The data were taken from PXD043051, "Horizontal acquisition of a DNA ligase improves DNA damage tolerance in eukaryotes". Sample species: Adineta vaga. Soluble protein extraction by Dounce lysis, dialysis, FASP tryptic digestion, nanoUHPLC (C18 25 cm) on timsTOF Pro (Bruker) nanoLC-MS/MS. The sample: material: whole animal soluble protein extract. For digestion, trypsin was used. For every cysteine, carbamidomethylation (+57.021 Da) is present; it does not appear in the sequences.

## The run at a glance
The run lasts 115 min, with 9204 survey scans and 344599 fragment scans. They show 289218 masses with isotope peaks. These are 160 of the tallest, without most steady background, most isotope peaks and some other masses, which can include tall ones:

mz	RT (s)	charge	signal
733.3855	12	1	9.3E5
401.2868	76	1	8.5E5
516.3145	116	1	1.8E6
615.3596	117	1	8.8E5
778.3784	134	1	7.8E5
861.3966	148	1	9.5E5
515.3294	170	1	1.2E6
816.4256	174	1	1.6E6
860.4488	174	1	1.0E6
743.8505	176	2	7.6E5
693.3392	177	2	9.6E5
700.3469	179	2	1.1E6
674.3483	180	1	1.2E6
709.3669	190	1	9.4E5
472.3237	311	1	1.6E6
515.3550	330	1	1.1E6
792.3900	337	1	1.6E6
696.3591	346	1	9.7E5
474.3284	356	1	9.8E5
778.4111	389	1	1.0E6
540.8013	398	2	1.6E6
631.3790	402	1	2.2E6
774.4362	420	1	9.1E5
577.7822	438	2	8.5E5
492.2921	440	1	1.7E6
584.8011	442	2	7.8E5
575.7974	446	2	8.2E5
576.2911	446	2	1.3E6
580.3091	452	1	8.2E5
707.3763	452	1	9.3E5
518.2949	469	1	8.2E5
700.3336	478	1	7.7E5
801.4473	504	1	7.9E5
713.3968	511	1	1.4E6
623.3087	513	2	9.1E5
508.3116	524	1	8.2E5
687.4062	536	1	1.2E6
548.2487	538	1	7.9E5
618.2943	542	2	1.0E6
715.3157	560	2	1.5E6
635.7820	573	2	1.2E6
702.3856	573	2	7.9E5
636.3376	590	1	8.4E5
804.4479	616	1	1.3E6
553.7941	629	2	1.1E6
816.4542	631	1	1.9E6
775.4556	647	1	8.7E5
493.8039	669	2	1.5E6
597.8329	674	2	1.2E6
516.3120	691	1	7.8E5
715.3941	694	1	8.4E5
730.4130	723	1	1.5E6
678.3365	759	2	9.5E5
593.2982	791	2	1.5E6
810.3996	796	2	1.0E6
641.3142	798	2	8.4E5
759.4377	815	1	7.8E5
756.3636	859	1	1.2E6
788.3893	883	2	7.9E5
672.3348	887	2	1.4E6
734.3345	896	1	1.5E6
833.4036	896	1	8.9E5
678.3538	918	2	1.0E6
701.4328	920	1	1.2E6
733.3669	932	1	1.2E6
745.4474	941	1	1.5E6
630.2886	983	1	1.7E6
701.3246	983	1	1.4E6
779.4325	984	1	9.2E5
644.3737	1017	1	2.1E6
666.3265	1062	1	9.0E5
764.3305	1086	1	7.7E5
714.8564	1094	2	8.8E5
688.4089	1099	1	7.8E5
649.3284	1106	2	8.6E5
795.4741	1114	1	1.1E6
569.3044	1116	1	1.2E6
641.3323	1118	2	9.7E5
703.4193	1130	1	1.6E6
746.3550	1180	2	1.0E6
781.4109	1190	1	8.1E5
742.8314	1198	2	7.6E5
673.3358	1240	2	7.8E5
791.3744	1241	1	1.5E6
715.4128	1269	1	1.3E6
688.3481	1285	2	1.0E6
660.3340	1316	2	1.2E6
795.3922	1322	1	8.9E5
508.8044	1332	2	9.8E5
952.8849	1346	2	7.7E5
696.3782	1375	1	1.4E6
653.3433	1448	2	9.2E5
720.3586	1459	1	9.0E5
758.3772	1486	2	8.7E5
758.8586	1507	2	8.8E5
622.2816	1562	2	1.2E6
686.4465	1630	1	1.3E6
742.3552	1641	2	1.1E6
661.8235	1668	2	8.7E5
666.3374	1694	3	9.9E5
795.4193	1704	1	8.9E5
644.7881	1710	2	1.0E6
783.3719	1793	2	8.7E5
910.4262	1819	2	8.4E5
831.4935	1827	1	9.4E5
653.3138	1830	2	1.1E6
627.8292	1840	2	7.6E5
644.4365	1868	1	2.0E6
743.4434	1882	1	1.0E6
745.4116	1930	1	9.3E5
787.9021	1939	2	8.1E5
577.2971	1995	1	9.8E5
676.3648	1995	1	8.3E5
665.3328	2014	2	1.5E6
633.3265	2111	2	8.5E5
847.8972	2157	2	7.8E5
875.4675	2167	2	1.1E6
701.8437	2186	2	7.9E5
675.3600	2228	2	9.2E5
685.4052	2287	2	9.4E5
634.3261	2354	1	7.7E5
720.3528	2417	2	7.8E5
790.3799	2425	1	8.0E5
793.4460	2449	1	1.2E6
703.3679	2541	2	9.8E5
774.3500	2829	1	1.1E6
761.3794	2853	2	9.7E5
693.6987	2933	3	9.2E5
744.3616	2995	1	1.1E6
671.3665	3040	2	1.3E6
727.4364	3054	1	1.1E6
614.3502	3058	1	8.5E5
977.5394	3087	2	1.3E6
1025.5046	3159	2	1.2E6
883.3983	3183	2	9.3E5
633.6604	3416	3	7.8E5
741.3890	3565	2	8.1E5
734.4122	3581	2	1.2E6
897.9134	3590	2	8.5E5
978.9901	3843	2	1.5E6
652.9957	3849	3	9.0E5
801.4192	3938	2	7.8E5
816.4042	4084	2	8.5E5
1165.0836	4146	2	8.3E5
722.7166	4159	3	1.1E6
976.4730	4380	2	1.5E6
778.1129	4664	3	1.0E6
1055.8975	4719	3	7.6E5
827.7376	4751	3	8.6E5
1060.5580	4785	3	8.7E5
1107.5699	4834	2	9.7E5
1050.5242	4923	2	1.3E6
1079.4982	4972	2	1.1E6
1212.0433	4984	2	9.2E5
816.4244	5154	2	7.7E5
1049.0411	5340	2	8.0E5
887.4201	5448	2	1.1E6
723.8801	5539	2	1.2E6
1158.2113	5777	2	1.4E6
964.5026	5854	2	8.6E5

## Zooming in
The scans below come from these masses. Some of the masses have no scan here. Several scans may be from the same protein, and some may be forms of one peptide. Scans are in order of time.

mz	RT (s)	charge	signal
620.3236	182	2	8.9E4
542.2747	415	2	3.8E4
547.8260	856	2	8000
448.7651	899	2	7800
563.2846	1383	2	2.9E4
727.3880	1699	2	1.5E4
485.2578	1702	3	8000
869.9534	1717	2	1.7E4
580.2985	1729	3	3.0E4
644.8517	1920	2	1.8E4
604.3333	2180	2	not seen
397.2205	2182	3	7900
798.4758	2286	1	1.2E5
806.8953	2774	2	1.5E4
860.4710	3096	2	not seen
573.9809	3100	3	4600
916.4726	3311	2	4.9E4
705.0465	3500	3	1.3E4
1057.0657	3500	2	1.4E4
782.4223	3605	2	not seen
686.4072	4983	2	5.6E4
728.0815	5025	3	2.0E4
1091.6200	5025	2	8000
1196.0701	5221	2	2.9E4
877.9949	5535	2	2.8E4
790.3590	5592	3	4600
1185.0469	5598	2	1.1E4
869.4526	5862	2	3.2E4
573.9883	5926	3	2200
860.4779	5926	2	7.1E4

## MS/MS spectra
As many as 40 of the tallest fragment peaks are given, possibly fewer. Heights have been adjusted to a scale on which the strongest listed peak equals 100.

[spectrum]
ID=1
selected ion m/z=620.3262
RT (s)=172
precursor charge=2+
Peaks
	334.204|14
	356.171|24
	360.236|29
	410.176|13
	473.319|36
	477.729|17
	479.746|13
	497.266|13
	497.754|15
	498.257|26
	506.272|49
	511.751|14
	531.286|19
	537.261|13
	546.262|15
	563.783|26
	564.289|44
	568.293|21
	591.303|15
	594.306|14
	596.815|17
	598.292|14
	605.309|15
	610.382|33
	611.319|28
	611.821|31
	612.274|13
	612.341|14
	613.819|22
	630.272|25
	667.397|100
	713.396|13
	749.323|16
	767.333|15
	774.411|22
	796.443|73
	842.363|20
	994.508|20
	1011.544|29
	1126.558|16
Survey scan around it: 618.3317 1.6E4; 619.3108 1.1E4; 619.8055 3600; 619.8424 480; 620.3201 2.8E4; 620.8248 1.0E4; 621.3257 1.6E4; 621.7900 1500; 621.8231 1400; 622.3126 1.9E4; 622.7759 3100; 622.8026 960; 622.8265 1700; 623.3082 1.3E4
Matched peaks: y3 at 360.236, y4 at 473.319, y5 at 610.382, y6 at 667.397, y6 2+ at 334.204, y7 at 796.443, y9 at 1011.544, y9 2+ at 506.272, y10 at 1126.558, y10 2+ at 563.783, b6 at 630.272, b7 at 767.333, y9-NH3 at 994.508, y9-H2O 2+ at 497.266, y9-NH3 2+ at 497.754, b7-H2O at 749.323, prec-H2O 2+ at 611.319, prec-NH3 2+ at 611.821
Candidate: LDSQEGHIGKR [0.99]
Source protein: J domain-containing protein (EDS130_LOCUS13903, A0A816BN59, Adineta ricciae)

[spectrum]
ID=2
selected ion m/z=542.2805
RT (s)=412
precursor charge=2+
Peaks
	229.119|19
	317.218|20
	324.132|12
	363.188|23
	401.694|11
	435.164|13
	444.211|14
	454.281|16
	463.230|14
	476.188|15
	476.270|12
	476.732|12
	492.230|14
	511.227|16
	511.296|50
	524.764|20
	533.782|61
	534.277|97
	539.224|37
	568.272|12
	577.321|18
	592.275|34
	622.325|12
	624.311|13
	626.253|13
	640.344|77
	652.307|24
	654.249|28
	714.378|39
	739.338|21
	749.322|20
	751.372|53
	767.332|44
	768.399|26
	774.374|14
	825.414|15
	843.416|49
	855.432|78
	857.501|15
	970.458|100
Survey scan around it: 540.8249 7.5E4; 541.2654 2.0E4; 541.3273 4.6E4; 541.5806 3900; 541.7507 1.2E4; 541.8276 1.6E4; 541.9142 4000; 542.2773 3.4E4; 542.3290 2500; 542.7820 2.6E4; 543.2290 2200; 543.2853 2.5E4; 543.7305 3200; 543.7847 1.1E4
Compared with scan 1, the neutral mass is about 156.09 Da lighter. The peaks in common include that scan's b7. Moved by the same mass: that scan's y5 to 454.281 (y4 here), y6 to 511.296 (y5 here), y7 to 640.344 (y6 here), y10 to 970.458 (y9 here).
Matched peaks: y3 at 317.218, y4 at 454.281, y5 at 511.296, y6 at 640.344, y7 at 768.399, y8 at 855.432, y9 at 970.458, b2 at 229.119, b4 at 444.211, b7 at 767.332, y6-H2O at 622.325, y7-NH3 at 751.372, y9-H2O 2+ at 476.732, b7-H2O at 749.322, a7 at 739.338, int(EGH) at 324.132
Candidate: LDSQEGHIGK [0.99]
Source protein: J domain-containing protein (EDS130_LOCUS13903, A0A816BN59, Adineta ricciae)

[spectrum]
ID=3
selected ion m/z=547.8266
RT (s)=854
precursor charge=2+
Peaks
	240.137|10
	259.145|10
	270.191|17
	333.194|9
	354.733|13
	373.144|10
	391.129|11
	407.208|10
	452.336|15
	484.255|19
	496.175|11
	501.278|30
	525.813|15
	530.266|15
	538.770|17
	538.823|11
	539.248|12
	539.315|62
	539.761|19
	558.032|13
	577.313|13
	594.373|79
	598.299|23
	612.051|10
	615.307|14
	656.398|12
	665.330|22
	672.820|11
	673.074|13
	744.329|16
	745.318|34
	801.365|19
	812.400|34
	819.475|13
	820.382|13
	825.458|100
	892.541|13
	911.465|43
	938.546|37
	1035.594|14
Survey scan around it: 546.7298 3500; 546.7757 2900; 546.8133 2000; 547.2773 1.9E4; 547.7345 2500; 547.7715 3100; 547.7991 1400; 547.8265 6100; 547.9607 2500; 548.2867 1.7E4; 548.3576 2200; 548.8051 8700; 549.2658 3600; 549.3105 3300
Matched peaks: y4 at 501.278, y7 at 825.458, y8 at 938.546, b2 at 270.191, b5 at 594.373, b7 at 819.475, y2-NH3 at 259.145, y4-NH3 at 484.255, y5-NH3 at 598.299, prec-H2O 2+ at 538.823, prec-NH3 2+ at 539.315
Candidate: RIPLNPQTR [0.98]
Source protein: sphinganine-1-phosphate aldolase (VCS650_LOCUS21334, A0A814QQA7, Adineta steineri)

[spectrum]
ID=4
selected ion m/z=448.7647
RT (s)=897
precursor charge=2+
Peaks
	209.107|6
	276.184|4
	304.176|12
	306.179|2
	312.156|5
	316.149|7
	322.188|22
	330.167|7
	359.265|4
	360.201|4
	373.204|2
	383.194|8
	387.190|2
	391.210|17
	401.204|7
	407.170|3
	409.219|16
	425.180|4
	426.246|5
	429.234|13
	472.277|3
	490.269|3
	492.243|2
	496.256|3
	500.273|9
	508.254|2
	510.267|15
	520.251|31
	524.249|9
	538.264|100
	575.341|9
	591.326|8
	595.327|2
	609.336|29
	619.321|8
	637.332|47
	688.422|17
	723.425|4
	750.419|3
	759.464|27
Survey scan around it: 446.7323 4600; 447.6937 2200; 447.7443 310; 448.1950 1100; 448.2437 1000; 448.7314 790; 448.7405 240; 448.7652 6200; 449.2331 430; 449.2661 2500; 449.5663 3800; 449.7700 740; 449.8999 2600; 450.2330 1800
Matched peaks: y3 at 359.265, y5 at 575.341, y6 at 688.422, y7 at 759.464, b2 at 209.107, b3 at 322.188, b4 at 409.219, b5 at 538.264, b6 at 637.332, b7 at 750.419, b3-H2O at 304.176, b4-H2O at 391.210, b5-H2O at 520.251, b6-H2O at 619.321, a5 at 510.267, a6 at 609.336, int(ISE-H2O) at 312.156, int(SEV) at 316.149, int(ISE) at 330.167, int(AISE) at 401.204, int(ISEV) at 429.234
Candidate: HAISEVIK [0.99]
Source protein: J domain-containing protein (EDS130_LOCUS13903, A0A816BN59, Adineta ricciae)

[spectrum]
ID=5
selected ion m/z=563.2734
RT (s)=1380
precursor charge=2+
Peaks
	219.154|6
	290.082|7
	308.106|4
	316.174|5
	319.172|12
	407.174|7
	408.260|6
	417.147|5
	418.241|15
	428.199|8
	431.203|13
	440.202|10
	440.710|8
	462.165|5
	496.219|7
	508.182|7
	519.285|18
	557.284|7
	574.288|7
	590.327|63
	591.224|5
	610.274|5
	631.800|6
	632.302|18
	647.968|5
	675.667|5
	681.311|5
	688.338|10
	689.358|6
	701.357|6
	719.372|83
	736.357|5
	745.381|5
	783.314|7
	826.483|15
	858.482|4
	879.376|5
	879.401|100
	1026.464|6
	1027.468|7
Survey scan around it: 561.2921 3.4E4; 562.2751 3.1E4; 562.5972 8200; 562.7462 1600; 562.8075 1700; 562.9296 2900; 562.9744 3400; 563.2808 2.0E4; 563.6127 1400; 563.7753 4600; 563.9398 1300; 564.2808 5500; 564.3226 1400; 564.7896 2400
Matched peaks: y3 at 319.172, y4 at 418.241, y5 at 519.285, y6 at 590.327, y7 at 719.372, y8 at 879.401, y8 2+ at 440.202, y9 at 1026.464, b3 at 407.174, y7-H2O at 701.357, y8-H2O 2+ at 431.203, int(CE) at 290.082, int(FC) at 308.106, int(CEAT) at 462.165, int(FCEA) at 508.182, y9 isotope at 1027.468
Candidate: VFCEATVGSR [0.99]
Source protein: Glycerol-3-phosphate dehydrogenase [NAD(+)] (EDS130_LOCUS4508, A0A813YFV2, Adineta ricciae)

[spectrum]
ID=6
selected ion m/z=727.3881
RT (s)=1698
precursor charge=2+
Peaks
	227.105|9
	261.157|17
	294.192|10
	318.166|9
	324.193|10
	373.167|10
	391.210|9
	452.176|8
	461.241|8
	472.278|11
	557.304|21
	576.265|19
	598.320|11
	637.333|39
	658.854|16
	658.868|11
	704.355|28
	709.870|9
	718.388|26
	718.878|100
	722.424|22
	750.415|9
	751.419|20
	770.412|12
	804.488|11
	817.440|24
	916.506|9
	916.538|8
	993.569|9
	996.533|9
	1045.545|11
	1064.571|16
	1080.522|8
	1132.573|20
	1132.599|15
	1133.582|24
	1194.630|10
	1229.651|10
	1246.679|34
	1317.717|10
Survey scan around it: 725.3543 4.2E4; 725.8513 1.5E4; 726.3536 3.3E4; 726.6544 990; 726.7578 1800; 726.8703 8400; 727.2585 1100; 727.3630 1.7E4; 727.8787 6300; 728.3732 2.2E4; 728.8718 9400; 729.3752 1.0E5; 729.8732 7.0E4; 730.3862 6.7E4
Compared with scan 4, the neutral mass is about 557.25 Da heavier. Recurring here: that scan's b6 and b7. Shifted by that mass: that scan's y3 to 916.506 (y8 here), y5 to 1132.573 (y10 here).
Matched peaks: y2 at 261.157, y4 at 461.241, y5 at 576.265, y6 at 704.355, y7 at 817.440, y8 at 916.506, y9 at 1045.545, y10 at 1132.573, y12 2+ at 658.854, b6 at 637.333, b7 at 750.415, b10 at 1064.571, y3-NH3 at 373.167, b4-H2O at 391.210, a3 at 294.192, a7 at 722.424, prec-H2O 2+ at 718.388, prec-NH3 2+ at 718.878, y10 isotope at 1133.582
Candidate: HAISEVIKDAENK [0.99]
Source protein: J domain-containing protein (EDS130_LOCUS13903, A0A816BN59, Adineta ricciae)

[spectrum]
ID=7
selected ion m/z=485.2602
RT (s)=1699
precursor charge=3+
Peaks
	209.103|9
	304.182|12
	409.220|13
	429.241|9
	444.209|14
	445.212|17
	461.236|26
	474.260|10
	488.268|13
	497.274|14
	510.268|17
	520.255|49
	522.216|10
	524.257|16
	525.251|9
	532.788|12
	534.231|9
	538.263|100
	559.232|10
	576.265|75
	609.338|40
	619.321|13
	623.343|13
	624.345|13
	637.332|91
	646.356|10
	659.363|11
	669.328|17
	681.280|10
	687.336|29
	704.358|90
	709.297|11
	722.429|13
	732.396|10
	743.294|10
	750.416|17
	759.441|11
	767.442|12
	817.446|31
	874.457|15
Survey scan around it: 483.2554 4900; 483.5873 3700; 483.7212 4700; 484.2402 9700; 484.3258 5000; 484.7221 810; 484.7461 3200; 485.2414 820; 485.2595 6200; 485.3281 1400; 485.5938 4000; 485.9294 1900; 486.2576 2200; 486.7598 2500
Same neutral mass as scan 6, at another charge and at about the same time. Recurring here: scan 6's b6, b7, y4, y5, y6 and y7.
Matched peaks: y4 at 461.236, y5 at 576.265, y6 at 704.358, y7 at 817.446, y11 2+ at 623.343, b2 at 209.103, b4 at 409.220, b5 at 538.263, b6 at 637.332, b7 at 750.416, b9 2+ at 497.274, b10 2+ at 532.788, y4-NH3 at 444.209, y5-NH3 at 559.232, y6-NH3 at 687.336, b5-H2O at 520.255, b6-H2O at 619.321, b9-H2O 2+ at 488.268, a5 at 510.268, a6 at 609.338
Candidate: HAISEVIKDAENK [0.99]
Source protein: J domain-containing protein (EDS130_LOCUS13903, A0A816BN59, Adineta ricciae)

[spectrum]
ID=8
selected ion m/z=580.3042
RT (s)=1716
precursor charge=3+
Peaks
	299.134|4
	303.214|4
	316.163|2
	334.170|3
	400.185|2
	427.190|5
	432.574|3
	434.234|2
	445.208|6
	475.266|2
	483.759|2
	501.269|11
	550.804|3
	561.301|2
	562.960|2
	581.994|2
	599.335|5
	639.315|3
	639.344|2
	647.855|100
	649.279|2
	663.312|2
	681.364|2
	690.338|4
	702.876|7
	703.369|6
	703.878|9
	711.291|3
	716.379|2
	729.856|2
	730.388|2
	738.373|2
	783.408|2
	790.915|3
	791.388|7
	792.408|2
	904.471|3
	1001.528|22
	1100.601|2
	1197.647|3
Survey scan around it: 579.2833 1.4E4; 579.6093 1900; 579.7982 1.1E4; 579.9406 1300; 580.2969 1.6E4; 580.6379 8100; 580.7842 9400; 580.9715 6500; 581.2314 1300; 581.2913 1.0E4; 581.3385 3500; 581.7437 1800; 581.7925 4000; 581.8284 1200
Matched peaks: y2 at 303.214, y4 at 561.301, y5 at 690.338, y6 at 791.388, y7 at 904.471, y8 at 1001.528, y8 2+ at 501.269, y9 at 1100.601, y9 2+ at 550.804, y10 at 1197.647, y10 2+ at 599.335, y11 2+ at 647.855, y14 2+ at 790.915, b5 at 445.208, b7 at 639.315, b8 at 738.373, y11-NH3 2+ at 639.344, y12-H2O 2+ at 702.876, y12-NH3 2+ at 703.369, b4-H2O at 299.134, b5-H2O at 427.190
Candidate: SASAQPPVPLTEEEKR [0.99]
Source protein: J domain-containing protein (EDS130_LOCUS13903, A0A816BN59, Adineta ricciae)

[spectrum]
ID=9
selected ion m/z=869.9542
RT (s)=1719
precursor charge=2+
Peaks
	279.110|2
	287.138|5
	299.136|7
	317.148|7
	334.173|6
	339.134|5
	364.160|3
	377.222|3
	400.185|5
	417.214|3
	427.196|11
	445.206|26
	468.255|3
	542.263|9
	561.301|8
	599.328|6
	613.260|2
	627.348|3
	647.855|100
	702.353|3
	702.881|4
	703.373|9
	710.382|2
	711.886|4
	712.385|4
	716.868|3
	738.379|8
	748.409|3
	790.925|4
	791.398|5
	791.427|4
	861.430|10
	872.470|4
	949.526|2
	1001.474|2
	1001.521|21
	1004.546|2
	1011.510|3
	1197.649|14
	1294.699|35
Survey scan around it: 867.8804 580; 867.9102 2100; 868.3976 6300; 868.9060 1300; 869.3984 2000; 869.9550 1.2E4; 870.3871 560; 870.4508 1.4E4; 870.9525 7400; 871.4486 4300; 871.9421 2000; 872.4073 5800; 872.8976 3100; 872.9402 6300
Same neutral mass as scan 8, in a different charge state and at about the same time. Shared peaks include scan 8's b8, y4, y6, y8, y10, y10 2+, y11 2+ and y14 2+.
Matched peaks: y4 at 561.301, y6 at 791.398, y8 at 1001.521, y10 at 1197.649, y10 2+ at 599.328, y11 at 1294.699, y11 2+ at 647.855, y12 2+ at 711.886, y14 2+ at 790.925, b4 at 317.148, b5 at 445.206, b6 at 542.263, b8 at 738.379, y12-H2O 2+ at 702.881, y12-NH3 2+ at 703.373, b4-H2O at 299.136, b5-H2O at 427.196, a5 at 417.214, a8 at 710.382, prec-NH3 2+ at 861.430, int(SAQ) at 287.138, y12 2+ isotope at 712.385, y14 2+ isotope at 791.427
Candidate: SASAQPPVPLTEEEKR [0.90]
Source protein: J domain-containing protein (EDS130_LOCUS13903, A0A816BN59, Adineta ricciae)

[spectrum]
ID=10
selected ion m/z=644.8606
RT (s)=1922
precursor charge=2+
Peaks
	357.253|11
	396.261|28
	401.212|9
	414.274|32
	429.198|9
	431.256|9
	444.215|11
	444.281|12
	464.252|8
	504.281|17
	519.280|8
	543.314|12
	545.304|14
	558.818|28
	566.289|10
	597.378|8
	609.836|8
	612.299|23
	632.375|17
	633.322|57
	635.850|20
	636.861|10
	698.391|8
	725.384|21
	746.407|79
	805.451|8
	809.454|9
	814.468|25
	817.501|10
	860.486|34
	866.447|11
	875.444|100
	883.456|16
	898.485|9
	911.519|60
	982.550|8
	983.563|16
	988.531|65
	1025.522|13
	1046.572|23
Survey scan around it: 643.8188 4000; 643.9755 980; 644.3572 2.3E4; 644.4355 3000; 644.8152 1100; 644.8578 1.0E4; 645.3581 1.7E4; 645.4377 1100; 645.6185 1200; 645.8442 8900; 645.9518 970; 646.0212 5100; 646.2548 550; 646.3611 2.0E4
Matched peaks: y4 at 504.281, y5 at 633.322, y6 at 746.407, y7 at 875.444, y8 at 988.531, y9 2+ at 558.818, b4 at 414.274, b5 at 543.314, b4-H2O at 396.261, prec-H2O 2+ at 635.850
Candidate: ATKLEIESIER [0.99]
Source protein: J domain-containing protein (EDS130_LOCUS13903, A0A816BN59, Adineta ricciae)

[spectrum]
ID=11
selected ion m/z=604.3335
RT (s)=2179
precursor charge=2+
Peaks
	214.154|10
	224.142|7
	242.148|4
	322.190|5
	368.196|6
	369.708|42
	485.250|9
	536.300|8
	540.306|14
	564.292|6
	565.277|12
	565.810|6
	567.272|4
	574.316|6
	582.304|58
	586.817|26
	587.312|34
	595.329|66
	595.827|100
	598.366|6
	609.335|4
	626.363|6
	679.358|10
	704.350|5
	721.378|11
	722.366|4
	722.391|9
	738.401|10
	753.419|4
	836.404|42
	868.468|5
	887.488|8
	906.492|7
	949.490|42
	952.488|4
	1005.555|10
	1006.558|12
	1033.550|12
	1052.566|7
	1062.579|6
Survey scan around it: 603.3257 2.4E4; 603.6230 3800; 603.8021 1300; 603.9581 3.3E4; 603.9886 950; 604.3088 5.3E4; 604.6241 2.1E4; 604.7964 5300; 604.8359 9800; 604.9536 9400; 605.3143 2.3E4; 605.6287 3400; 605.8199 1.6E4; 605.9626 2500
Matched peaks: y2 at 322.190, y3 at 485.250, y4 at 582.304, y5 at 738.401, y5 2+ at 369.708, y8 2+ at 540.306, b2 at 242.148, b5 at 626.363, b8 at 1033.550, y4-H2O at 564.292, y4-NH3 at 565.277, y5-NH3 at 721.378, y6-NH3 at 836.404, y7-NH3 at 949.490, y8-NH3 at 1062.579, b2-H2O at 224.142, b5-NH3 at 609.335, b7-H2O at 868.468, a2 at 214.154, a5 at 598.366, a8 at 1005.555, prec-H2O 2+ at 595.329, prec-NH3 2+ at 595.827, a8 isotope at 1006.558
Candidate: QLIDRPYFR [0.99]
Source protein: Glycerol-3-phosphate dehydrogenase [NAD(+)] (EDS130_LOCUS4508, A0A813YFV2, Adineta ricciae)

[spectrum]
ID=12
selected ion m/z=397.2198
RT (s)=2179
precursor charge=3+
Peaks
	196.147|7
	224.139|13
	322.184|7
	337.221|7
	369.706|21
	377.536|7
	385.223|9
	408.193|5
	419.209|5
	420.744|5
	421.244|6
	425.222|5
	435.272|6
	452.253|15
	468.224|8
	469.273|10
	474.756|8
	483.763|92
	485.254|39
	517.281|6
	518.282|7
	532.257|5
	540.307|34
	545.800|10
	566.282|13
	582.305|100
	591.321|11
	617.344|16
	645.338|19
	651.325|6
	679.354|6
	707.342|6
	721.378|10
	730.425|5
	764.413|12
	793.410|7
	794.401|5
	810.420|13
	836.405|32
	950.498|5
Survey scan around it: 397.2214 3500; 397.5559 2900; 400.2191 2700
Matched peaks: -
Candidate: no reliable match

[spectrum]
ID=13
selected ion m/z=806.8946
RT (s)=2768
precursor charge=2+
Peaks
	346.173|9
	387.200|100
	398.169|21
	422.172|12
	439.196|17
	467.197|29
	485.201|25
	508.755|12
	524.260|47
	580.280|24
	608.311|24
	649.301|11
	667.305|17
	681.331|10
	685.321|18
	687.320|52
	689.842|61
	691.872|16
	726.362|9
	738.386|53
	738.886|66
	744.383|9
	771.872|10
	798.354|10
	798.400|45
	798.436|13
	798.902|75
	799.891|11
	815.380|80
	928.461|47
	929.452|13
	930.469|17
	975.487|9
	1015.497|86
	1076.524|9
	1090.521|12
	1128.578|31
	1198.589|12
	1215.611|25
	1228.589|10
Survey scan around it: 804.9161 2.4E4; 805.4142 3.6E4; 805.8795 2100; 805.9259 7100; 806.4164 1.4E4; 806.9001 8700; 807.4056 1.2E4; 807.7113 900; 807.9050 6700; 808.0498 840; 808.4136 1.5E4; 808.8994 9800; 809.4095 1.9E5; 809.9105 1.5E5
Matched peaks: y3 at 387.200, y4 at 524.260, y5 at 687.320, y6 at 815.380, y7 at 928.461, y8 at 1015.497, y9 at 1128.578, y10 at 1215.611, y10 2+ at 608.311, y11 2+ at 689.842, b3 at 398.169, b4 at 485.201, b6 at 685.321, b7 at 798.400, y6-NH3 at 798.354, y10-NH3 at 1198.589, y11-NH3 2+ at 681.331, b4-H2O at 467.197, b5-H2O at 580.280, b6-H2O at 667.305
Candidate: AYYSLSLQYHPDR [0.99]
Source protein: J domain-containing protein (EDS130_LOCUS13903, A0A816BN59, Adineta ricciae)

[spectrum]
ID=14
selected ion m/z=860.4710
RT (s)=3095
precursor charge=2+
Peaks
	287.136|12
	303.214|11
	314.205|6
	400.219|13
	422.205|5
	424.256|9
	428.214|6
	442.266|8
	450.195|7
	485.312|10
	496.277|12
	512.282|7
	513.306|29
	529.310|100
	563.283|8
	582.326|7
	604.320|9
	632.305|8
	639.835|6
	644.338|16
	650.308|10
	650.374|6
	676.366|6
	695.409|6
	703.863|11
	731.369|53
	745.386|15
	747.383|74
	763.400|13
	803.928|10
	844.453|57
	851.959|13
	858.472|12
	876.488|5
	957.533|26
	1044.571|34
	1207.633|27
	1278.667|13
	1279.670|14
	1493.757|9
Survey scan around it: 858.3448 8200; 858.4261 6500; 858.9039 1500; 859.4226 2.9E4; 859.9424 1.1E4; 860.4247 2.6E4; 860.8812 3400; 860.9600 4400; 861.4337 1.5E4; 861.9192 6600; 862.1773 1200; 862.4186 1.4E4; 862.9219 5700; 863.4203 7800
Matched peaks: y2 at 303.214, y4 at 529.310, y5 at 644.338, y6 at 731.369, y7 at 844.453, y8 at 957.533, y9 at 1044.571, y10 at 1207.633, y10 2+ at 604.320, y11 at 1278.667, y11 2+ at 639.835, y12 2+ at 703.863, y13 at 1493.757, y13 2+ at 747.383, y14 2+ at 803.928, b3 at 314.205, b4 at 442.266, b5 at 513.306, b6 at 676.366, b7 at 763.400, b8 at 876.488, y4-NH3 at 512.282, b4-H2O at 424.256, b5-NH3 at 496.277, b7-H2O at 745.386, b8-H2O at 858.472, a5 at 485.312, prec-NH3 2+ at 851.959, int(SQA) at 287.136, int(ISQA) at 400.219, int(SQAY) at 450.195, y11 isotope at 1279.670
Candidate: LISQAYSILSDPEKR [0.99]
Source protein: a variant or close relative of J domain-containing protein (EDS130_LOCUS13903, A0A816BN59, Adineta ricciae)

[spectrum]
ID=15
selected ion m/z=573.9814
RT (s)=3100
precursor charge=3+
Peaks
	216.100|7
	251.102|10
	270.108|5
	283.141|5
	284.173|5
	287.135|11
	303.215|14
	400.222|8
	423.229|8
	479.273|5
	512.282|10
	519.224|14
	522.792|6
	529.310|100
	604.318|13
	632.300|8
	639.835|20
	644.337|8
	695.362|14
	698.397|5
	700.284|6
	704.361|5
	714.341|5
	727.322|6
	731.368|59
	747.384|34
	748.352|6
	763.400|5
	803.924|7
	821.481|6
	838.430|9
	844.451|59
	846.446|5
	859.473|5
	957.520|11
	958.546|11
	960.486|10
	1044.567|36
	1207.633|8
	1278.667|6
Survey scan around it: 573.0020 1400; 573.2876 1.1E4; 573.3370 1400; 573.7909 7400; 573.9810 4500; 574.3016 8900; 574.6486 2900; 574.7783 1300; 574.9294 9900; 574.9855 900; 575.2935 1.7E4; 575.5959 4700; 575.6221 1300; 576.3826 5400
Same neutral mass as scan 14, at another charge and at about the same time. Shared peaks include scan 14's y7, y9, y10, y10 2+, y11, y11 2+, y13 2+ and y14 2+.
Matched peaks: y2 at 303.215, y4 at 529.310, y5 at 644.337, y6 at 731.368, y7 at 844.451, y8 2+ at 479.273, y9 at 1044.567, y9 2+ at 522.792, y10 at 1207.633, y10 2+ at 604.318, y11 at 1278.667, y11 2+ at 639.835, y13 2+ at 747.384, y14 2+ at 803.924, b7 at 763.400, y4-NH3 at 512.282, y6-NH3 at 714.341, int(YS) at 251.102, int(SQA) at 287.135, int(ISQA) at 400.222
Candidate: LISQAYSILSDPEKR [0.99]
Source protein: a variant or close relative of J domain-containing protein (EDS130_LOCUS13903, A0A816BN59, Adineta ricciae)

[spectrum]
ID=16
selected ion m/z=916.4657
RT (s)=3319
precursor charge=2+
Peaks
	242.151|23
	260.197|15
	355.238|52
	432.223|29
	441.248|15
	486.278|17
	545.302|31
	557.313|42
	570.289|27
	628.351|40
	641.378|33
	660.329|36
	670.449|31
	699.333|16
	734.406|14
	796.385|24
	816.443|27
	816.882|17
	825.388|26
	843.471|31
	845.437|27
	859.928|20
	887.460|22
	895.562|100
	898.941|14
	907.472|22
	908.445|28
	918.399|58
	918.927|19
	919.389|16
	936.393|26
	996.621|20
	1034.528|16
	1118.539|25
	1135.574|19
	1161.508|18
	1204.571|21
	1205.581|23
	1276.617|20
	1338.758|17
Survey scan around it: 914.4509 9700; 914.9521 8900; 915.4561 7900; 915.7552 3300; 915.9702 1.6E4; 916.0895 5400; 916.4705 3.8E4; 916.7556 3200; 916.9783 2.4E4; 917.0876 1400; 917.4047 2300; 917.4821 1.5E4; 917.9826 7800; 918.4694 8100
Matched peaks: y3 at 432.223, y4 at 545.302, y7 at 843.471, y10 at 1204.571, y15 2+ at 859.928, b2 at 242.151, b3 at 355.238, b4 at 486.278, b5 at 557.313, b6 at 628.351, prec-H2O 2+ at 907.472, y10 isotope at 1205.581
Candidate: IQLMAASNCGQILQER [0.99]
Source protein: Nonsense-mediated mRNA decay factor SMG8 (JYZ213_LOCUS20320, A0A814MQM8, Adineta steineri)

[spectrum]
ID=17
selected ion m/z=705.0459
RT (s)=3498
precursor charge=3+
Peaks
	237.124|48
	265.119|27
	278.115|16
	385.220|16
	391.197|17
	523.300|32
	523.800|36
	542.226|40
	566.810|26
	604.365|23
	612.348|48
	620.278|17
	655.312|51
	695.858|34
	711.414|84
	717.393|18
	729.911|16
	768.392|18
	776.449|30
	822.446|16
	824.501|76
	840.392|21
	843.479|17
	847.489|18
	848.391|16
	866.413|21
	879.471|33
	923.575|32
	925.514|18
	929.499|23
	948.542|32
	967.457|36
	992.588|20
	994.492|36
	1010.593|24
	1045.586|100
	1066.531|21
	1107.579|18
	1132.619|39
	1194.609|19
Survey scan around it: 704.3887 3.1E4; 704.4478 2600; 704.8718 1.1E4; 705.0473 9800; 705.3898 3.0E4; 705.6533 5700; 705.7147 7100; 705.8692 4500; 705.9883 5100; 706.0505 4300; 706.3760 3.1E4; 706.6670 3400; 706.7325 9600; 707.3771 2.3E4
Matched peaks: y5 at 604.365, y7 at 776.449, y8 at 847.489, y9 at 948.542, y10 at 1045.586, y10 2+ at 523.300, y11 at 1132.619, y11 2+ at 566.810, y14 2+ at 729.911, y16 2+ at 843.479, b2 at 265.119, b4 at 542.226, b5 at 655.312, b6 at 768.392, a2 at 237.124, int(YN) at 278.115, int(YNI) at 391.197, y10 2+ isotope at 523.800
Candidate: TYYNILNVSPTATASEIKK [0.99]
Source protein: J domain-containing protein (EDS130_LOCUS13903, A0A816BN59, Adineta ricciae)

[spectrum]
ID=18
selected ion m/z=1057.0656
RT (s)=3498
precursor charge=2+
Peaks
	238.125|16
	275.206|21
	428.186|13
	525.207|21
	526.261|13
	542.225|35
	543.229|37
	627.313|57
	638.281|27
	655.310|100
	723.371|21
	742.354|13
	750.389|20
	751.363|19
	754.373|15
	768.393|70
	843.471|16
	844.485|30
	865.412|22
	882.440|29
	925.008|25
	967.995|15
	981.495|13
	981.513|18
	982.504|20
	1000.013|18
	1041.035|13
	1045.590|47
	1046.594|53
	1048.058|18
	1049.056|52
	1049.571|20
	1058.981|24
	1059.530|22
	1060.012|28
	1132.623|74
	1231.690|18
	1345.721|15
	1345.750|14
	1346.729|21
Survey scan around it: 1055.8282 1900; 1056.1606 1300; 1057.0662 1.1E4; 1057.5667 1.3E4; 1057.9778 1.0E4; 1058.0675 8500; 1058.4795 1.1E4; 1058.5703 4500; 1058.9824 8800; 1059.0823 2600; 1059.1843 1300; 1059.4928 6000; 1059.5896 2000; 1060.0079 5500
The same neutral mass as scan 17, in a different charge state and at about the same time. Shared peaks include scan 17's b4, b5, b6, y10, y11 and y16 2+.
Matched peaks: y2 at 275.206, y10 at 1045.590, y11 at 1132.623, y12 at 1231.690, y16 2+ at 843.471, y17 2+ at 925.008, b3 at 428.186, b4 at 542.225, b5 at 655.310, b6 at 768.393, b7 at 882.440, b8 at 981.513, b5-NH3 at 638.281, b6-H2O at 750.389, b6-NH3 at 751.363, b7-NH3 at 865.412, a5 at 627.313, prec-H2O 2+ at 1048.058, y10 isotope at 1046.594
Candidate: TYYNILNVSPTATASEIKK [0.99]
Source protein: J domain-containing protein (EDS130_LOCUS13903, A0A816BN59, Adineta ricciae)

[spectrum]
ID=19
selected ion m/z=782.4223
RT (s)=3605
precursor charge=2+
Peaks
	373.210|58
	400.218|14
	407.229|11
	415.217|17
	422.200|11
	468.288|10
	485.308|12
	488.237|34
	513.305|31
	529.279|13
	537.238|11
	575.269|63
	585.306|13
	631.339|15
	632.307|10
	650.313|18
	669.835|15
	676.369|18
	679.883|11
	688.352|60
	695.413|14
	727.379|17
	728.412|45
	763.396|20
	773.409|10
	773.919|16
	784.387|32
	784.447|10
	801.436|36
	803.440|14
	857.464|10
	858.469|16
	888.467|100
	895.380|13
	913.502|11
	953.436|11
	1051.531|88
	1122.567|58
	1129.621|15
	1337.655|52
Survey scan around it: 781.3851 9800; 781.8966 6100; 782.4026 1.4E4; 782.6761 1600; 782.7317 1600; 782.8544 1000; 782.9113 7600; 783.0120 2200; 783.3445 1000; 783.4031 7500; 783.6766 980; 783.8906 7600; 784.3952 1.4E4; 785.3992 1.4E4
Compared with scan 15, the neutral mass is about 156.09 Da lighter. Shared peaks include scan 15's b7. Shifted by that mass: that scan's y4 to 373.210 (y3 here), y5 to 488.237 (y4 here), y6 to 575.269 (y5 here), y7 to 688.352 (y6 here), y9 to 888.467 (y8 here).
Matched peaks: y3 at 373.210, y4 at 488.237, y5 at 575.269, y6 at 688.352, y7 at 801.436, y8 at 888.467, y9 at 1051.531, y10 at 1122.567, y12 at 1337.655, b5 at 513.305, b6 at 676.369, b7 at 763.396, b8-H2O at 858.469, a5 at 485.308, prec-H2O 2+ at 773.409, int(ISQA) at 400.218
Candidate: LISQAYSILSDPEK [0.99]
Source protein: a variant or close relative of J domain-containing protein (EDS130_LOCUS13903, A0A816BN59, Adineta ricciae)

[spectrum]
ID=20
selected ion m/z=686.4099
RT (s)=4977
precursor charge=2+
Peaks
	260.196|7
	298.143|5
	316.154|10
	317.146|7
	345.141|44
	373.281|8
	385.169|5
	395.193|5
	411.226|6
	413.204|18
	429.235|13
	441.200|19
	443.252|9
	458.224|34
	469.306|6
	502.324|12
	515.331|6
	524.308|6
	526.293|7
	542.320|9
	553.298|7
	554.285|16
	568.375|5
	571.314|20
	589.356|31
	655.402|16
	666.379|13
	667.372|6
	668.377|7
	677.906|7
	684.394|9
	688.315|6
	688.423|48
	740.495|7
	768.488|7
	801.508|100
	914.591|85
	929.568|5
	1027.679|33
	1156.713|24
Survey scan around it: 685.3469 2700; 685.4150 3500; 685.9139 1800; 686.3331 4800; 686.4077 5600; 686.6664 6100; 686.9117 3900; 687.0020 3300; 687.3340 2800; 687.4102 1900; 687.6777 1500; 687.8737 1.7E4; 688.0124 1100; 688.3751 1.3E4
Matched peaks: y2 at 260.196, y3 at 373.281, y4 at 502.324, y5 at 589.356, y6 at 688.423, y7 at 801.508, y8 at 914.591, y9 at 1027.679, y10 at 1156.713, b3 at 345.141, b4 at 458.224, b5 at 571.314, b6 at 684.394, b4-NH3 at 441.200, b5-H2O at 553.298, b5-NH3 at 554.285, b6-H2O at 666.379, b6-NH3 at 667.372, a3 at 317.146, int(LVSE) at 429.235, int(SEII) at 443.252, int(ELLL) at 469.306
Candidate: TNELLLVSEIIK [0.99]
Source protein: Glycerol-3-phosphate dehydrogenase [NAD(+)] (EDS130_LOCUS4508, A0A813YFV2, Adineta ricciae)

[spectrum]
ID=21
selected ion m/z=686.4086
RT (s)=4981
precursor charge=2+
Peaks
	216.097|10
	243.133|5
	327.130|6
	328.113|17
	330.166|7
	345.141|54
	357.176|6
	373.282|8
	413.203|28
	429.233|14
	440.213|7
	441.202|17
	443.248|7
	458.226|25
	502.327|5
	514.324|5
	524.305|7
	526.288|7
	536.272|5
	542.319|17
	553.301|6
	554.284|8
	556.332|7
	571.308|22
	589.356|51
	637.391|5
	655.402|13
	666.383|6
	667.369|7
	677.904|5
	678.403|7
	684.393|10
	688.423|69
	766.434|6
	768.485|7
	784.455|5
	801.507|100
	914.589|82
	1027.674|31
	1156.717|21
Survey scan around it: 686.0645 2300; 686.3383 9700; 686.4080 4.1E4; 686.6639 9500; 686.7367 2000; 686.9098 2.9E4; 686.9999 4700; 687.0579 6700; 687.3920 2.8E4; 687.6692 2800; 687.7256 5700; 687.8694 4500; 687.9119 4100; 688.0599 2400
Same precursor as scan 20 and at about the same time. Recurring here: that scan's y3, y4, y5, y6, y7, y8, y9 and y10.
Matched peaks: y3 at 373.282, y4 at 502.327, y5 at 589.356, y6 at 688.423, y7 at 801.507, y8 at 914.589, y9 at 1027.674, y10 at 1156.717, b2 at 216.097, b3 at 345.141, b4 at 458.226, b5 at 571.308, b6 at 684.393, b3-H2O at 327.130, b3-NH3 at 328.113, b4-H2O at 440.213, b4-NH3 at 441.202, b5-H2O at 553.301, b5-NH3 at 554.284, b6-H2O at 666.383, b6-NH3 at 667.369, b7-NH3 at 766.434, int(EL) at 243.133, int(SEI) at 330.166, int(NEL) at 357.176, int(LVSE) at 429.233, int(SEII) at 443.248
Candidate: TNELLLVSEIIK [0.99]
Source protein: Glycerol-3-phosphate dehydrogenase [NAD(+)] (EDS130_LOCUS4508, A0A813YFV2, Adineta ricciae)

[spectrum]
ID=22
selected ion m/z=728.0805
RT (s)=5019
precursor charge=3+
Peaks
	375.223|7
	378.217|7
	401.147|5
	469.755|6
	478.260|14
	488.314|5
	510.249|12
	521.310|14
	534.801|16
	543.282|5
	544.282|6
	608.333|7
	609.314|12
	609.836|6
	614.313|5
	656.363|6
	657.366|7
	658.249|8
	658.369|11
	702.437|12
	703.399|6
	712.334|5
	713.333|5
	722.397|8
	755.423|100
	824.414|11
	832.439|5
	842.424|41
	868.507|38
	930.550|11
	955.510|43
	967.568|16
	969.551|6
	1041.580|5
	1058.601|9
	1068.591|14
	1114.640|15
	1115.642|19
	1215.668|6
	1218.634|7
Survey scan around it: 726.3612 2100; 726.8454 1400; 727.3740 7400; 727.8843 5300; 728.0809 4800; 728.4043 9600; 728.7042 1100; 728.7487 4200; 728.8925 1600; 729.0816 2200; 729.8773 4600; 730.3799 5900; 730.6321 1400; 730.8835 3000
Matched peaks: y4 at 521.310, y5 at 658.369, y6 at 755.423, y6 2+ at 378.217, y7 at 868.507, y8 at 967.568, y9 at 1114.640, b5 at 543.282, b6 at 614.313, b8 at 842.424, b9 at 955.510, b9 2+ at 478.260, b10 at 1068.591, b10 2+ at 534.801, b11 at 1215.668, b11 2+ at 608.333, b8-H2O at 824.414, prec-NH3 3+ at 722.397, int(PHQF) at 510.249, int(PHQFV) at 609.314, y9 isotope at 1115.642
Candidate: EAVKDADILIFVIPHQFVK [0.99]
Source protein: Glycerol-3-phosphate dehydrogenase [NAD(+)] (EDS130_LOCUS4508, A0A813YFV2, Adineta ricciae)

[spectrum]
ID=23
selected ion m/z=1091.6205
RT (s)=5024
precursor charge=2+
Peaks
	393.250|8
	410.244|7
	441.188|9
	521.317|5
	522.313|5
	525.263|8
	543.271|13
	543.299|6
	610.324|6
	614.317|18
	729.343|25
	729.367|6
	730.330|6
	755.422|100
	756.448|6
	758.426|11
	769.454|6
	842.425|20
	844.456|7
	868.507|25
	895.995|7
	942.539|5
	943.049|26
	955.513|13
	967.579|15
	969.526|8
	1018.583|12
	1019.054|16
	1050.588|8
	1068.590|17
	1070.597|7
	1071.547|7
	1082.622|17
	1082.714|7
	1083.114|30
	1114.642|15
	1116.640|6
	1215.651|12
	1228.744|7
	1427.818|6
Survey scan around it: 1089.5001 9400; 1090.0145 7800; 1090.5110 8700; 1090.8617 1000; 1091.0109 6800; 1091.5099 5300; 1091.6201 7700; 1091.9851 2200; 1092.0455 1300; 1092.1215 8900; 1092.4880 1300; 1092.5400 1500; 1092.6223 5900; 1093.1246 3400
Same neutral mass as scan 22, in a different charge state and at about the same time. The peaks in common include scan 22's b9, b10, b11, y4, y6, y7, y8 and y9.
Matched peaks: y3 at 393.250, y4 at 521.317, y6 at 755.422, y7 at 868.507, y8 at 967.579, y9 at 1114.642, b5 at 543.271, b6 at 614.317, b7 at 729.343, b8 at 842.425, b9 at 955.513, b10 at 1068.590, b11 at 1215.651, b13 at 1427.818, b4-H2O at 410.244, b5-H2O at 525.263, b10-H2O at 1050.588, prec-H2O 2+ at 1082.622, prec-NH3 2+ at 1083.114
Candidate: EAVKDADILIFVIPHQFVK [0.99]
Source protein: Glycerol-3-phosphate dehydrogenase [NAD(+)] (EDS130_LOCUS4508, A0A813YFV2, Adineta ricciae)

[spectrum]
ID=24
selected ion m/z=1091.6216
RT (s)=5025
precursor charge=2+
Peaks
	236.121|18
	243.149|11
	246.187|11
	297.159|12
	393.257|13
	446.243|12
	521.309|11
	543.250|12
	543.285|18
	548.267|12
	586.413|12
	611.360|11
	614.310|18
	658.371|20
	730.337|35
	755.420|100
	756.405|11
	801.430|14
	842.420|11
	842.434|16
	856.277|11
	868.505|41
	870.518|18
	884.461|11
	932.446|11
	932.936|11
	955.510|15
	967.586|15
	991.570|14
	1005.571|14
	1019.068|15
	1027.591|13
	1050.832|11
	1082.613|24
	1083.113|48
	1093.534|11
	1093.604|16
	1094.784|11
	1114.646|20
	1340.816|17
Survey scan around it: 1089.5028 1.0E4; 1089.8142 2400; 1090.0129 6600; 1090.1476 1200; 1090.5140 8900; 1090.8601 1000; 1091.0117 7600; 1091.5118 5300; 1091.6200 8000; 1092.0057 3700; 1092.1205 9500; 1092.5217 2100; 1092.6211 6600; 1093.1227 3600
Same precursor as scan 23 and at about the same time. The peaks in common include that scan's b8, b9, y3, y4, y6, y7, y8 and y9.
Matched peaks: y3 at 393.257, y4 at 521.309, y5 at 658.371, y6 at 755.420, y7 at 868.505, y8 at 967.586, y9 at 1114.646, y11 at 1340.816, y17 2+ at 991.570, b5 at 543.285, b6 at 614.310, b8 at 842.420, b9 at 955.510, prec-H2O 2+ at 1082.613, prec-NH3 2+ at 1083.113
Candidate: EAVKDADILIFVIPHQFVK [0.99]
Source protein: Glycerol-3-phosphate dehydrogenase [NAD(+)] (EDS130_LOCUS4508, A0A813YFV2, Adineta ricciae)

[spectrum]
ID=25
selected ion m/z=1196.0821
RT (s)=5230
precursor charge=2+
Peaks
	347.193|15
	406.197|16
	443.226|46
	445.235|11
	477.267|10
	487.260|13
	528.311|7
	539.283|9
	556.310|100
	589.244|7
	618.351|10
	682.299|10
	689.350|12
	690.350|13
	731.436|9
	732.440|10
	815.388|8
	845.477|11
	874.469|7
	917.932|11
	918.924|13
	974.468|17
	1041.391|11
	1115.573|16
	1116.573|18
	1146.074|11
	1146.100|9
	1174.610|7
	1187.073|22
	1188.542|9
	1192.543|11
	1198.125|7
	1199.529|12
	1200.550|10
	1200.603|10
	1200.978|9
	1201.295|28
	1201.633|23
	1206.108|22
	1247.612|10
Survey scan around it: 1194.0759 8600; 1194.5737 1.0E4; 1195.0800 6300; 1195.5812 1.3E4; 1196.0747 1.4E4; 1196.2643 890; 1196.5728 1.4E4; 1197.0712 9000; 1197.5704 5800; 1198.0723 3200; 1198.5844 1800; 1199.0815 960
Matched peaks: y3 at 347.193, y6 at 689.350, y11 at 1115.573, y17 2+ at 917.932, y18 2+ at 974.468, b4 at 443.226, b5 at 556.310, b5-NH3 at 539.283, prec-NH3 2+ at 1187.073, y6 isotope at 690.350, y11 isotope at 1116.573
Candidate: NTLNIPCLSMMGANIANEVAEK via the M+1 peak [0.60]
Source protein: a variant or close relative of Glycerol-3-phosphate dehydrogenase [NAD(+)] (EDS130_LOCUS4508, A0A813YFV2, Adineta ricciae), if the peptide is right

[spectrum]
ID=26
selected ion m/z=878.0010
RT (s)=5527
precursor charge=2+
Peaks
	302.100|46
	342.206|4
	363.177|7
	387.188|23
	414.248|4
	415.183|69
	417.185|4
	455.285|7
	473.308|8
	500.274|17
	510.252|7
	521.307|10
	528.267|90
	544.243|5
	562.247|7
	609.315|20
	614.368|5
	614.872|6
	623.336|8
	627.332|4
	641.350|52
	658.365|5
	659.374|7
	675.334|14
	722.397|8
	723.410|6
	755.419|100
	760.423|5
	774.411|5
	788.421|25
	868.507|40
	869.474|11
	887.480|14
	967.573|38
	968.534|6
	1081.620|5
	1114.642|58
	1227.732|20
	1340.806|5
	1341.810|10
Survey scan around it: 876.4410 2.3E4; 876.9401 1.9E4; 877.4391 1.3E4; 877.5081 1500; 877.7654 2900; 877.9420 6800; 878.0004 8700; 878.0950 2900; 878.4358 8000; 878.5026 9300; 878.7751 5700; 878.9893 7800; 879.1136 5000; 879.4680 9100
Compared with scan 22, this peptide measures about 427.23 Da lighter. The peaks in common include that scan's y4, y5, y6, y7, y8 and y9. Moved by the same mass: scan 22's b8 to 415.183 (b4 here), b9 to 528.267 (b5 here), b10 to 641.350 (b6 here), b11 to 788.421 (b7 here).
Matched peaks: y4 at 521.307, y5 at 658.365, y6 at 755.419, y7 at 868.507, y8 at 967.573, y9 at 1114.642, y10 at 1227.732, y10 2+ at 614.368, y11 at 1340.806, b3 at 302.100, b4 at 415.183, b5 at 528.267, b6 at 641.350, b7 at 788.421, b8 at 887.480, b5-H2O at 510.252, b6-H2O at 623.336, a4 at 387.188, a5 at 500.274, a7 at 760.423, prec-NH3 2+ at 869.474, int(DIL) at 342.206, int(PHQ) at 363.177, int(DILI) at 455.285, int(PHQFV) at 609.315, y10 2+ isotope at 614.872
Candidate: DADILIFVIPHQFVK [0.99]
Source protein: Glycerol-3-phosphate dehydrogenase [NAD(+)] (EDS130_LOCUS4508, A0A813YFV2, Adineta ricciae)

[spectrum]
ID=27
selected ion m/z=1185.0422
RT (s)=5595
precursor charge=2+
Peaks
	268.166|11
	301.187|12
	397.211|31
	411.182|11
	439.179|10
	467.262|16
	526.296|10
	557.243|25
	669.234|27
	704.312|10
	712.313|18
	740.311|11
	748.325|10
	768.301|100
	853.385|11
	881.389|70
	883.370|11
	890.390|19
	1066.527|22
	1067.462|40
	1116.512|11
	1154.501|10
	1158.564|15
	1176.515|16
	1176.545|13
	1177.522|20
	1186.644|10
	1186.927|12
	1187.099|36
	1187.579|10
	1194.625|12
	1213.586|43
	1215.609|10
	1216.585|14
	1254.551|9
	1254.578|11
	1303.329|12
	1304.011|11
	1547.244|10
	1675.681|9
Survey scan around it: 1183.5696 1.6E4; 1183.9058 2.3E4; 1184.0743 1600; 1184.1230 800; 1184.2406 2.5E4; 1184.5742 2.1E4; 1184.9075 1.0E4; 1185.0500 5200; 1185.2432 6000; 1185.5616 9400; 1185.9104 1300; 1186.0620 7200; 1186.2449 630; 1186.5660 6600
Matched peaks: y3 at 397.211, y4 at 557.243, y5 at 704.312, y9 at 1116.512, b3 at 439.179, b5 at 669.234, b6 at 768.301, b7 at 881.389, b8 at 1067.462, b9 at 1154.501, a3 at 411.182, a6 at 740.311
Candidate: (+42.01)-MQHDDVIWSVLNGQFCSYK [0.99]
Source protein: Ribosomal eL28/Mak16 domain-containing protein (XAT740_LOCUS62637, A0A816HHU0, Adineta ricciae)

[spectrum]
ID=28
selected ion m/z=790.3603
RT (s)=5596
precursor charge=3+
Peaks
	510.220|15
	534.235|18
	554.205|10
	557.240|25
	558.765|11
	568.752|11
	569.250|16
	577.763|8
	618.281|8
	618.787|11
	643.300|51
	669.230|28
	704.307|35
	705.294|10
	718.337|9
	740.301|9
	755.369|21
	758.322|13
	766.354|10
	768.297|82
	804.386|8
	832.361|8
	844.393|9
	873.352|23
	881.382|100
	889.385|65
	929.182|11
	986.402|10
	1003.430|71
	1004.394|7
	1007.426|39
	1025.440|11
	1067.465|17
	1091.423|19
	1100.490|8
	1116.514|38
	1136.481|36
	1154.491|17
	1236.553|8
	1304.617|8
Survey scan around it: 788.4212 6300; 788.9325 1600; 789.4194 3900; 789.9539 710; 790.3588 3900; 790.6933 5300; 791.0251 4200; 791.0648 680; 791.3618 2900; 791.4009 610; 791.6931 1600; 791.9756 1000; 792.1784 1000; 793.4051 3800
Same neutral mass as scan 27, at another charge and at about the same time. The peaks in common include scan 27's b5, b6, b7, b8, b9, y4, y5 and y9.
Matched peaks: y4 at 557.240, y5 at 704.307, y6 at 832.361, y7 at 889.385, y8 at 1003.430, y9 at 1116.514, y9 2+ at 558.765, b4 at 554.205, b5 at 669.230, b6 at 768.297, b7 at 881.382, b8 at 1067.465, b8 2+ at 534.235, b9 at 1154.491, y8-NH3 at 986.402, y11-NH3 2+ at 643.300, b9-H2O at 1136.481, b9-H2O 2+ at 568.752, b10-H2O 2+ at 618.281, a6 at 740.301, b10-H2O 2+ isotope at 618.787
Candidate: (+42.01)-MQHDDVIWSVLNGQFCSYK [0.99]
Source protein: Ribosomal eL28/Mak16 domain-containing protein (XAT740_LOCUS62637, A0A816HHU0, Adineta ricciae)

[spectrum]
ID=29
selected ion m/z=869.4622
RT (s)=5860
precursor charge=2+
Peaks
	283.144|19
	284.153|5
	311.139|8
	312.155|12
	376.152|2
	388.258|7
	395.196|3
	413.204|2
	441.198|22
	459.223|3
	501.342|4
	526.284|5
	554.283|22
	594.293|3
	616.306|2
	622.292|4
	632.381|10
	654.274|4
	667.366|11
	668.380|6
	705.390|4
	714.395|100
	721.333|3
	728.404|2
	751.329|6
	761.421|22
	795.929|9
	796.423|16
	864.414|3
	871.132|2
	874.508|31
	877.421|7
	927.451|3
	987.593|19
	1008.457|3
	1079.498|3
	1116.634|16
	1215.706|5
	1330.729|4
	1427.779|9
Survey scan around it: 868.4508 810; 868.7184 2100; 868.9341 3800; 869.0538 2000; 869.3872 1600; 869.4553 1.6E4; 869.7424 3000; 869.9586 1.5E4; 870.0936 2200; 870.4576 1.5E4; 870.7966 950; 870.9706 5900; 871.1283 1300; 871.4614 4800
Matched peaks: y4 at 388.258, y5 at 501.342, y6 at 632.381, y7 at 761.421, y8 at 874.508, y9 at 987.593, y10 at 1116.634, y11 at 1215.706, y12 at 1330.729, y13 at 1427.779, y13 2+ at 714.395, y14 2+ at 795.929, b2 at 311.139, b5 at 622.292, b6 at 751.329, b7 at 864.414, y13-H2O 2+ at 705.390, a2 at 283.144, a5 at 594.293, int(PDV) at 312.155, int(YPD) at 376.152, int(PDVE) at 441.198, int(PDVEI) at 554.283, int(PDVEII) at 667.366
Candidate: FYPDVEIIEMLGALK [0.99]
Source protein: a variant or close relative of Glycerol-3-phosphate dehydrogenase [NAD(+)] (EDS130_LOCUS4508, A0A813YFV2, Adineta ricciae)

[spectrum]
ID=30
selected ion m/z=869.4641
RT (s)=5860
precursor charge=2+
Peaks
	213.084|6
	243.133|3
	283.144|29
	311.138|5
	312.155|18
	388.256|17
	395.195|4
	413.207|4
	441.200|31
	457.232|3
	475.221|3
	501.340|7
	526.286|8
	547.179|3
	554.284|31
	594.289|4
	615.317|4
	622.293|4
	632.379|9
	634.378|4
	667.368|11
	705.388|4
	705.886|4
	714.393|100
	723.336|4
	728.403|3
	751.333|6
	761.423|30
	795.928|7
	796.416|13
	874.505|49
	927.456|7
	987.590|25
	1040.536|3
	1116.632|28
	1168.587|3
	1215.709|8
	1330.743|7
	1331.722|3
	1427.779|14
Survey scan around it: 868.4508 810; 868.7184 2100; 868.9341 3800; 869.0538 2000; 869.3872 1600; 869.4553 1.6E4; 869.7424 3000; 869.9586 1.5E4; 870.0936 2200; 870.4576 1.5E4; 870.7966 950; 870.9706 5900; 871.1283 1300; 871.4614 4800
Same precursor as scan 29 and at about the same time. Shared peaks include scan 29's y7, y8, y9, y10, y11, y13, y13 2+ and y14 2+.
Matched peaks: y4 at 388.256, y5 at 501.340, y6 at 632.379, y7 at 761.423, y8 at 874.505, y9 at 987.590, y10 at 1116.632, y11 at 1215.709, y13 at 1427.779, y13 2+ at 714.393, y14 2+ at 795.928, b2 at 311.138, b5 at 622.293, b6 at 751.333, y13-H2O 2+ at 705.388, y13-NH3 2+ at 705.886, a2 at 283.144, a5 at 594.289, a6 at 723.336, int(EI) at 243.133, int(PDV) at 312.155, int(PDVE) at 441.200, int(DVEI) at 457.232, int(YPDV) at 475.221, int(PDVEI) at 554.284, int(PDVEII) at 667.368
Candidate: FYPDVEIIEMLGALK [0.99]
Source protein: a variant or close relative of Glycerol-3-phosphate dehydrogenase [NAD(+)] (EDS130_LOCUS4508, A0A813YFV2, Adineta ricciae)

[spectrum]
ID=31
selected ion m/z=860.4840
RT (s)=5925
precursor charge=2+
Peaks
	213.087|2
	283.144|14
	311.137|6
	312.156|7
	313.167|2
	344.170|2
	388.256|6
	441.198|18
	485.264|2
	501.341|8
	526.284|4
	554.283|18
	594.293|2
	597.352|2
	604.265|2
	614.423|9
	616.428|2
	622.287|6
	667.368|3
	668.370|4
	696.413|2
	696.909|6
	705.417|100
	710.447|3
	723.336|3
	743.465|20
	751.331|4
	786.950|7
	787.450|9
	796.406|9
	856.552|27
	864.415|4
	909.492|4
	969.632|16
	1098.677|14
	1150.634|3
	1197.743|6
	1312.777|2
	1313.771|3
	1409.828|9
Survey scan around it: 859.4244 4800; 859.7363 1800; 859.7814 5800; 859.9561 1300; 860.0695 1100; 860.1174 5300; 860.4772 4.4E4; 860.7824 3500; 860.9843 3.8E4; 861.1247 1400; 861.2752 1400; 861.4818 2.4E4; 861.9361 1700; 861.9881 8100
Matched peaks: y4 at 388.256, y5 at 501.341, y6 at 614.423, y7 at 743.465, y8 at 856.552, y9 at 969.632, y10 at 1098.677, y11 at 1197.743, y12 at 1312.777, y13 at 1409.828, y13 2+ at 705.417, y14 2+ at 786.950, b2 at 311.137, b5 at 622.287, b6 at 751.331, b7 at 864.415, y13-H2O 2+ at 696.413, y13-NH3 2+ at 696.909, a2 at 283.144, a5 at 594.293, a6 at 723.336, int(PD) at 213.087, int(PDV) at 312.156, int(PDVE) at 441.198, int(EIIE) at 485.264, int(PDVEI) at 554.283, int(PDVEII) at 667.368, y14 2+ isotope at 787.450, y12 isotope at 1313.771
Candidate: FYPDVEIIEILGALK [0.99]
Source protein: Glycerol-3-phosphate dehydrogenase [NAD(+)] (EDS130_LOCUS4508, A0A813YFV2, Adineta ricciae)

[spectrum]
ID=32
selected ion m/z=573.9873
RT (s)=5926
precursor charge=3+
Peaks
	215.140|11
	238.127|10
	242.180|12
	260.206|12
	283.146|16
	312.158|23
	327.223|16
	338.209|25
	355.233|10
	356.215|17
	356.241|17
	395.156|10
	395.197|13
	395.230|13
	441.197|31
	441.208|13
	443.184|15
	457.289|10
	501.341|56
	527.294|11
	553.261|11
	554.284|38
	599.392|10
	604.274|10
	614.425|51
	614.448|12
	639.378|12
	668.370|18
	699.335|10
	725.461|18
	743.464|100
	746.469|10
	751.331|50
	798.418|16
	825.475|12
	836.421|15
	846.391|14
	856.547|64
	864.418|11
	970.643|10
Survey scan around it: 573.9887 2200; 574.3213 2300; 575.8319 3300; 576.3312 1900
Same neutral mass as scan 31, in a different charge state and at about the same time. The peaks in common include that scan's b6, b7, y5, y6, y7 and y8.
Matched peaks: y5 at 501.341, y6 at 614.425, y7 at 743.464, y8 at 856.547, b6 at 751.331, b7 at 864.418, y7-H2O at 725.461, b5-H2O at 604.274, a2 at 283.146, a7 at 836.421, int(PDV) at 312.158, int(ILGA) at 355.233, int(PDVE) at 441.197, int(PDVEI) at 554.284
Candidate: FYPDVEIIEILGALK [0.90]
Source protein: Glycerol-3-phosphate dehydrogenase [NAD(+)] (EDS130_LOCUS4508, A0A813YFV2, Adineta ricciae)

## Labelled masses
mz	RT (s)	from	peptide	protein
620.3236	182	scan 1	LDSQEGHIGKR	J domain-containing protein (A0A816BN59)
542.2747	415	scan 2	LDSQEGHIGK	J domain-containing protein (A0A816BN59)
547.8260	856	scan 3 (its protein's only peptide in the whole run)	RIPLNPQTR	sphinganine-1-phosphate aldolase (A0A814QQA7) (rests on one peptide)
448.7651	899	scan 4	HAISEVIK	J domain-containing protein (A0A816BN59)
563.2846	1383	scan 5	VFCEATVGSR	Glycerol-3-phosphate dehydrogenase [NAD(+)] (A0A813YFV2)
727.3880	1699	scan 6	HAISEVIKDAENK	J domain-containing protein (A0A816BN59)
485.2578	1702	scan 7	HAISEVIKDAENK	J domain-containing protein (A0A816BN59)
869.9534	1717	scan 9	SASAQPPVPLTEEEKR	J domain-containing protein (A0A816BN59)
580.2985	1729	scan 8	SASAQPPVPLTEEEKR	J domain-containing protein (A0A816BN59)
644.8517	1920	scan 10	ATKLEIESIER	J domain-containing protein (A0A816BN59)
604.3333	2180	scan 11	QLIDRPYFR	Glycerol-3-phosphate dehydrogenase [NAD(+)] (A0A813YFV2)
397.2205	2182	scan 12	unknown	-
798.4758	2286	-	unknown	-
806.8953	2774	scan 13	AYYSLSLQYHPDR	J domain-containing protein (A0A816BN59)
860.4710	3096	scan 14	LISQAYSILSDPEKR	a variant or close relative of J domain-containing protein (A0A816BN59)
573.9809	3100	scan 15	LISQAYSILSDPEKR	a variant or close relative of J domain-containing protein (A0A816BN59)
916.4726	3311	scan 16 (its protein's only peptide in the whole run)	IQLMAASNCGQILQER	Nonsense-mediated mRNA decay factor SMG8 (A0A814MQM8) (rests on one peptide)
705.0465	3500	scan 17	TYYNILNVSPTATASEIKK	J domain-containing protein (A0A816BN59)
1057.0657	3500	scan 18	TYYNILNVSPTATASEIKK	J domain-containing protein (A0A816BN59)
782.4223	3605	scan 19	LISQAYSILSDPEK	a variant or close relative of J domain-containing protein (A0A816BN59)
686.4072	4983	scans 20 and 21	TNELLLVSEIIK	Glycerol-3-phosphate dehydrogenase [NAD(+)] (A0A813YFV2)
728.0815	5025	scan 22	EAVKDADILIFVIPHQFVK	Glycerol-3-phosphate dehydrogenase [NAD(+)] (A0A813YFV2)
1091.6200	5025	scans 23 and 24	EAVKDADILIFVIPHQFVK	Glycerol-3-phosphate dehydrogenase [NAD(+)] (A0A813YFV2)
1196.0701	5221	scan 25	NTLNIPCLSMMGANIANEVAEK via the M+1 peak (uncertain)	a variant or close relative of Glycerol-3-phosphate dehydrogenase [NAD(+)] (A0A813YFV2), if the peptide is right
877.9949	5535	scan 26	DADILIFVIPHQFVK	Glycerol-3-phosphate dehydrogenase [NAD(+)] (A0A813YFV2)
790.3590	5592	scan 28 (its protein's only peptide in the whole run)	(+42.01)-MQHDDVIWSVLNGQFCSYK	Ribosomal eL28/Mak16 domain-containing protein (A0A816HHU0) (rests on one peptide)
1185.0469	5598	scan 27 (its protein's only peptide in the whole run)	(+42.01)-MQHDDVIWSVLNGQFCSYK	Ribosomal eL28/Mak16 domain-containing protein (A0A816HHU0) (rests on one peptide)
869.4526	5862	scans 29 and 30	FYPDVEIIEMLGALK	a variant or close relative of Glycerol-3-phosphate dehydrogenase [NAD(+)] (A0A813YFV2)
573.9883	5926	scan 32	FYPDVEIIEILGALK	Glycerol-3-phosphate dehydrogenase [NAD(+)] (A0A813YFV2)
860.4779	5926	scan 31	FYPDVEIIEILGALK	Glycerol-3-phosphate dehydrogenase [NAD(+)] (A0A813YFV2)

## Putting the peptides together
- Scans 1, 2, 4, 6, 7, 8, 9, 10, 13, 14, 15, 17, 18 and 19: 10 peptides of J domain-containing protein (EDS130_LOCUS13903, A0A816BN59, Adineta ricciae) or of its close relatives.
- Scans 5, 11, 20, 21, 22, 23, 24, 26, 29, 30, 31 and 32: 7 peptides of Glycerol-3-phosphate dehydrogenase [NAD(+)] (EDS130_LOCUS4508, A0A813YFV2, Adineta ricciae) or of its close relatives. Scan 25 may belong here too.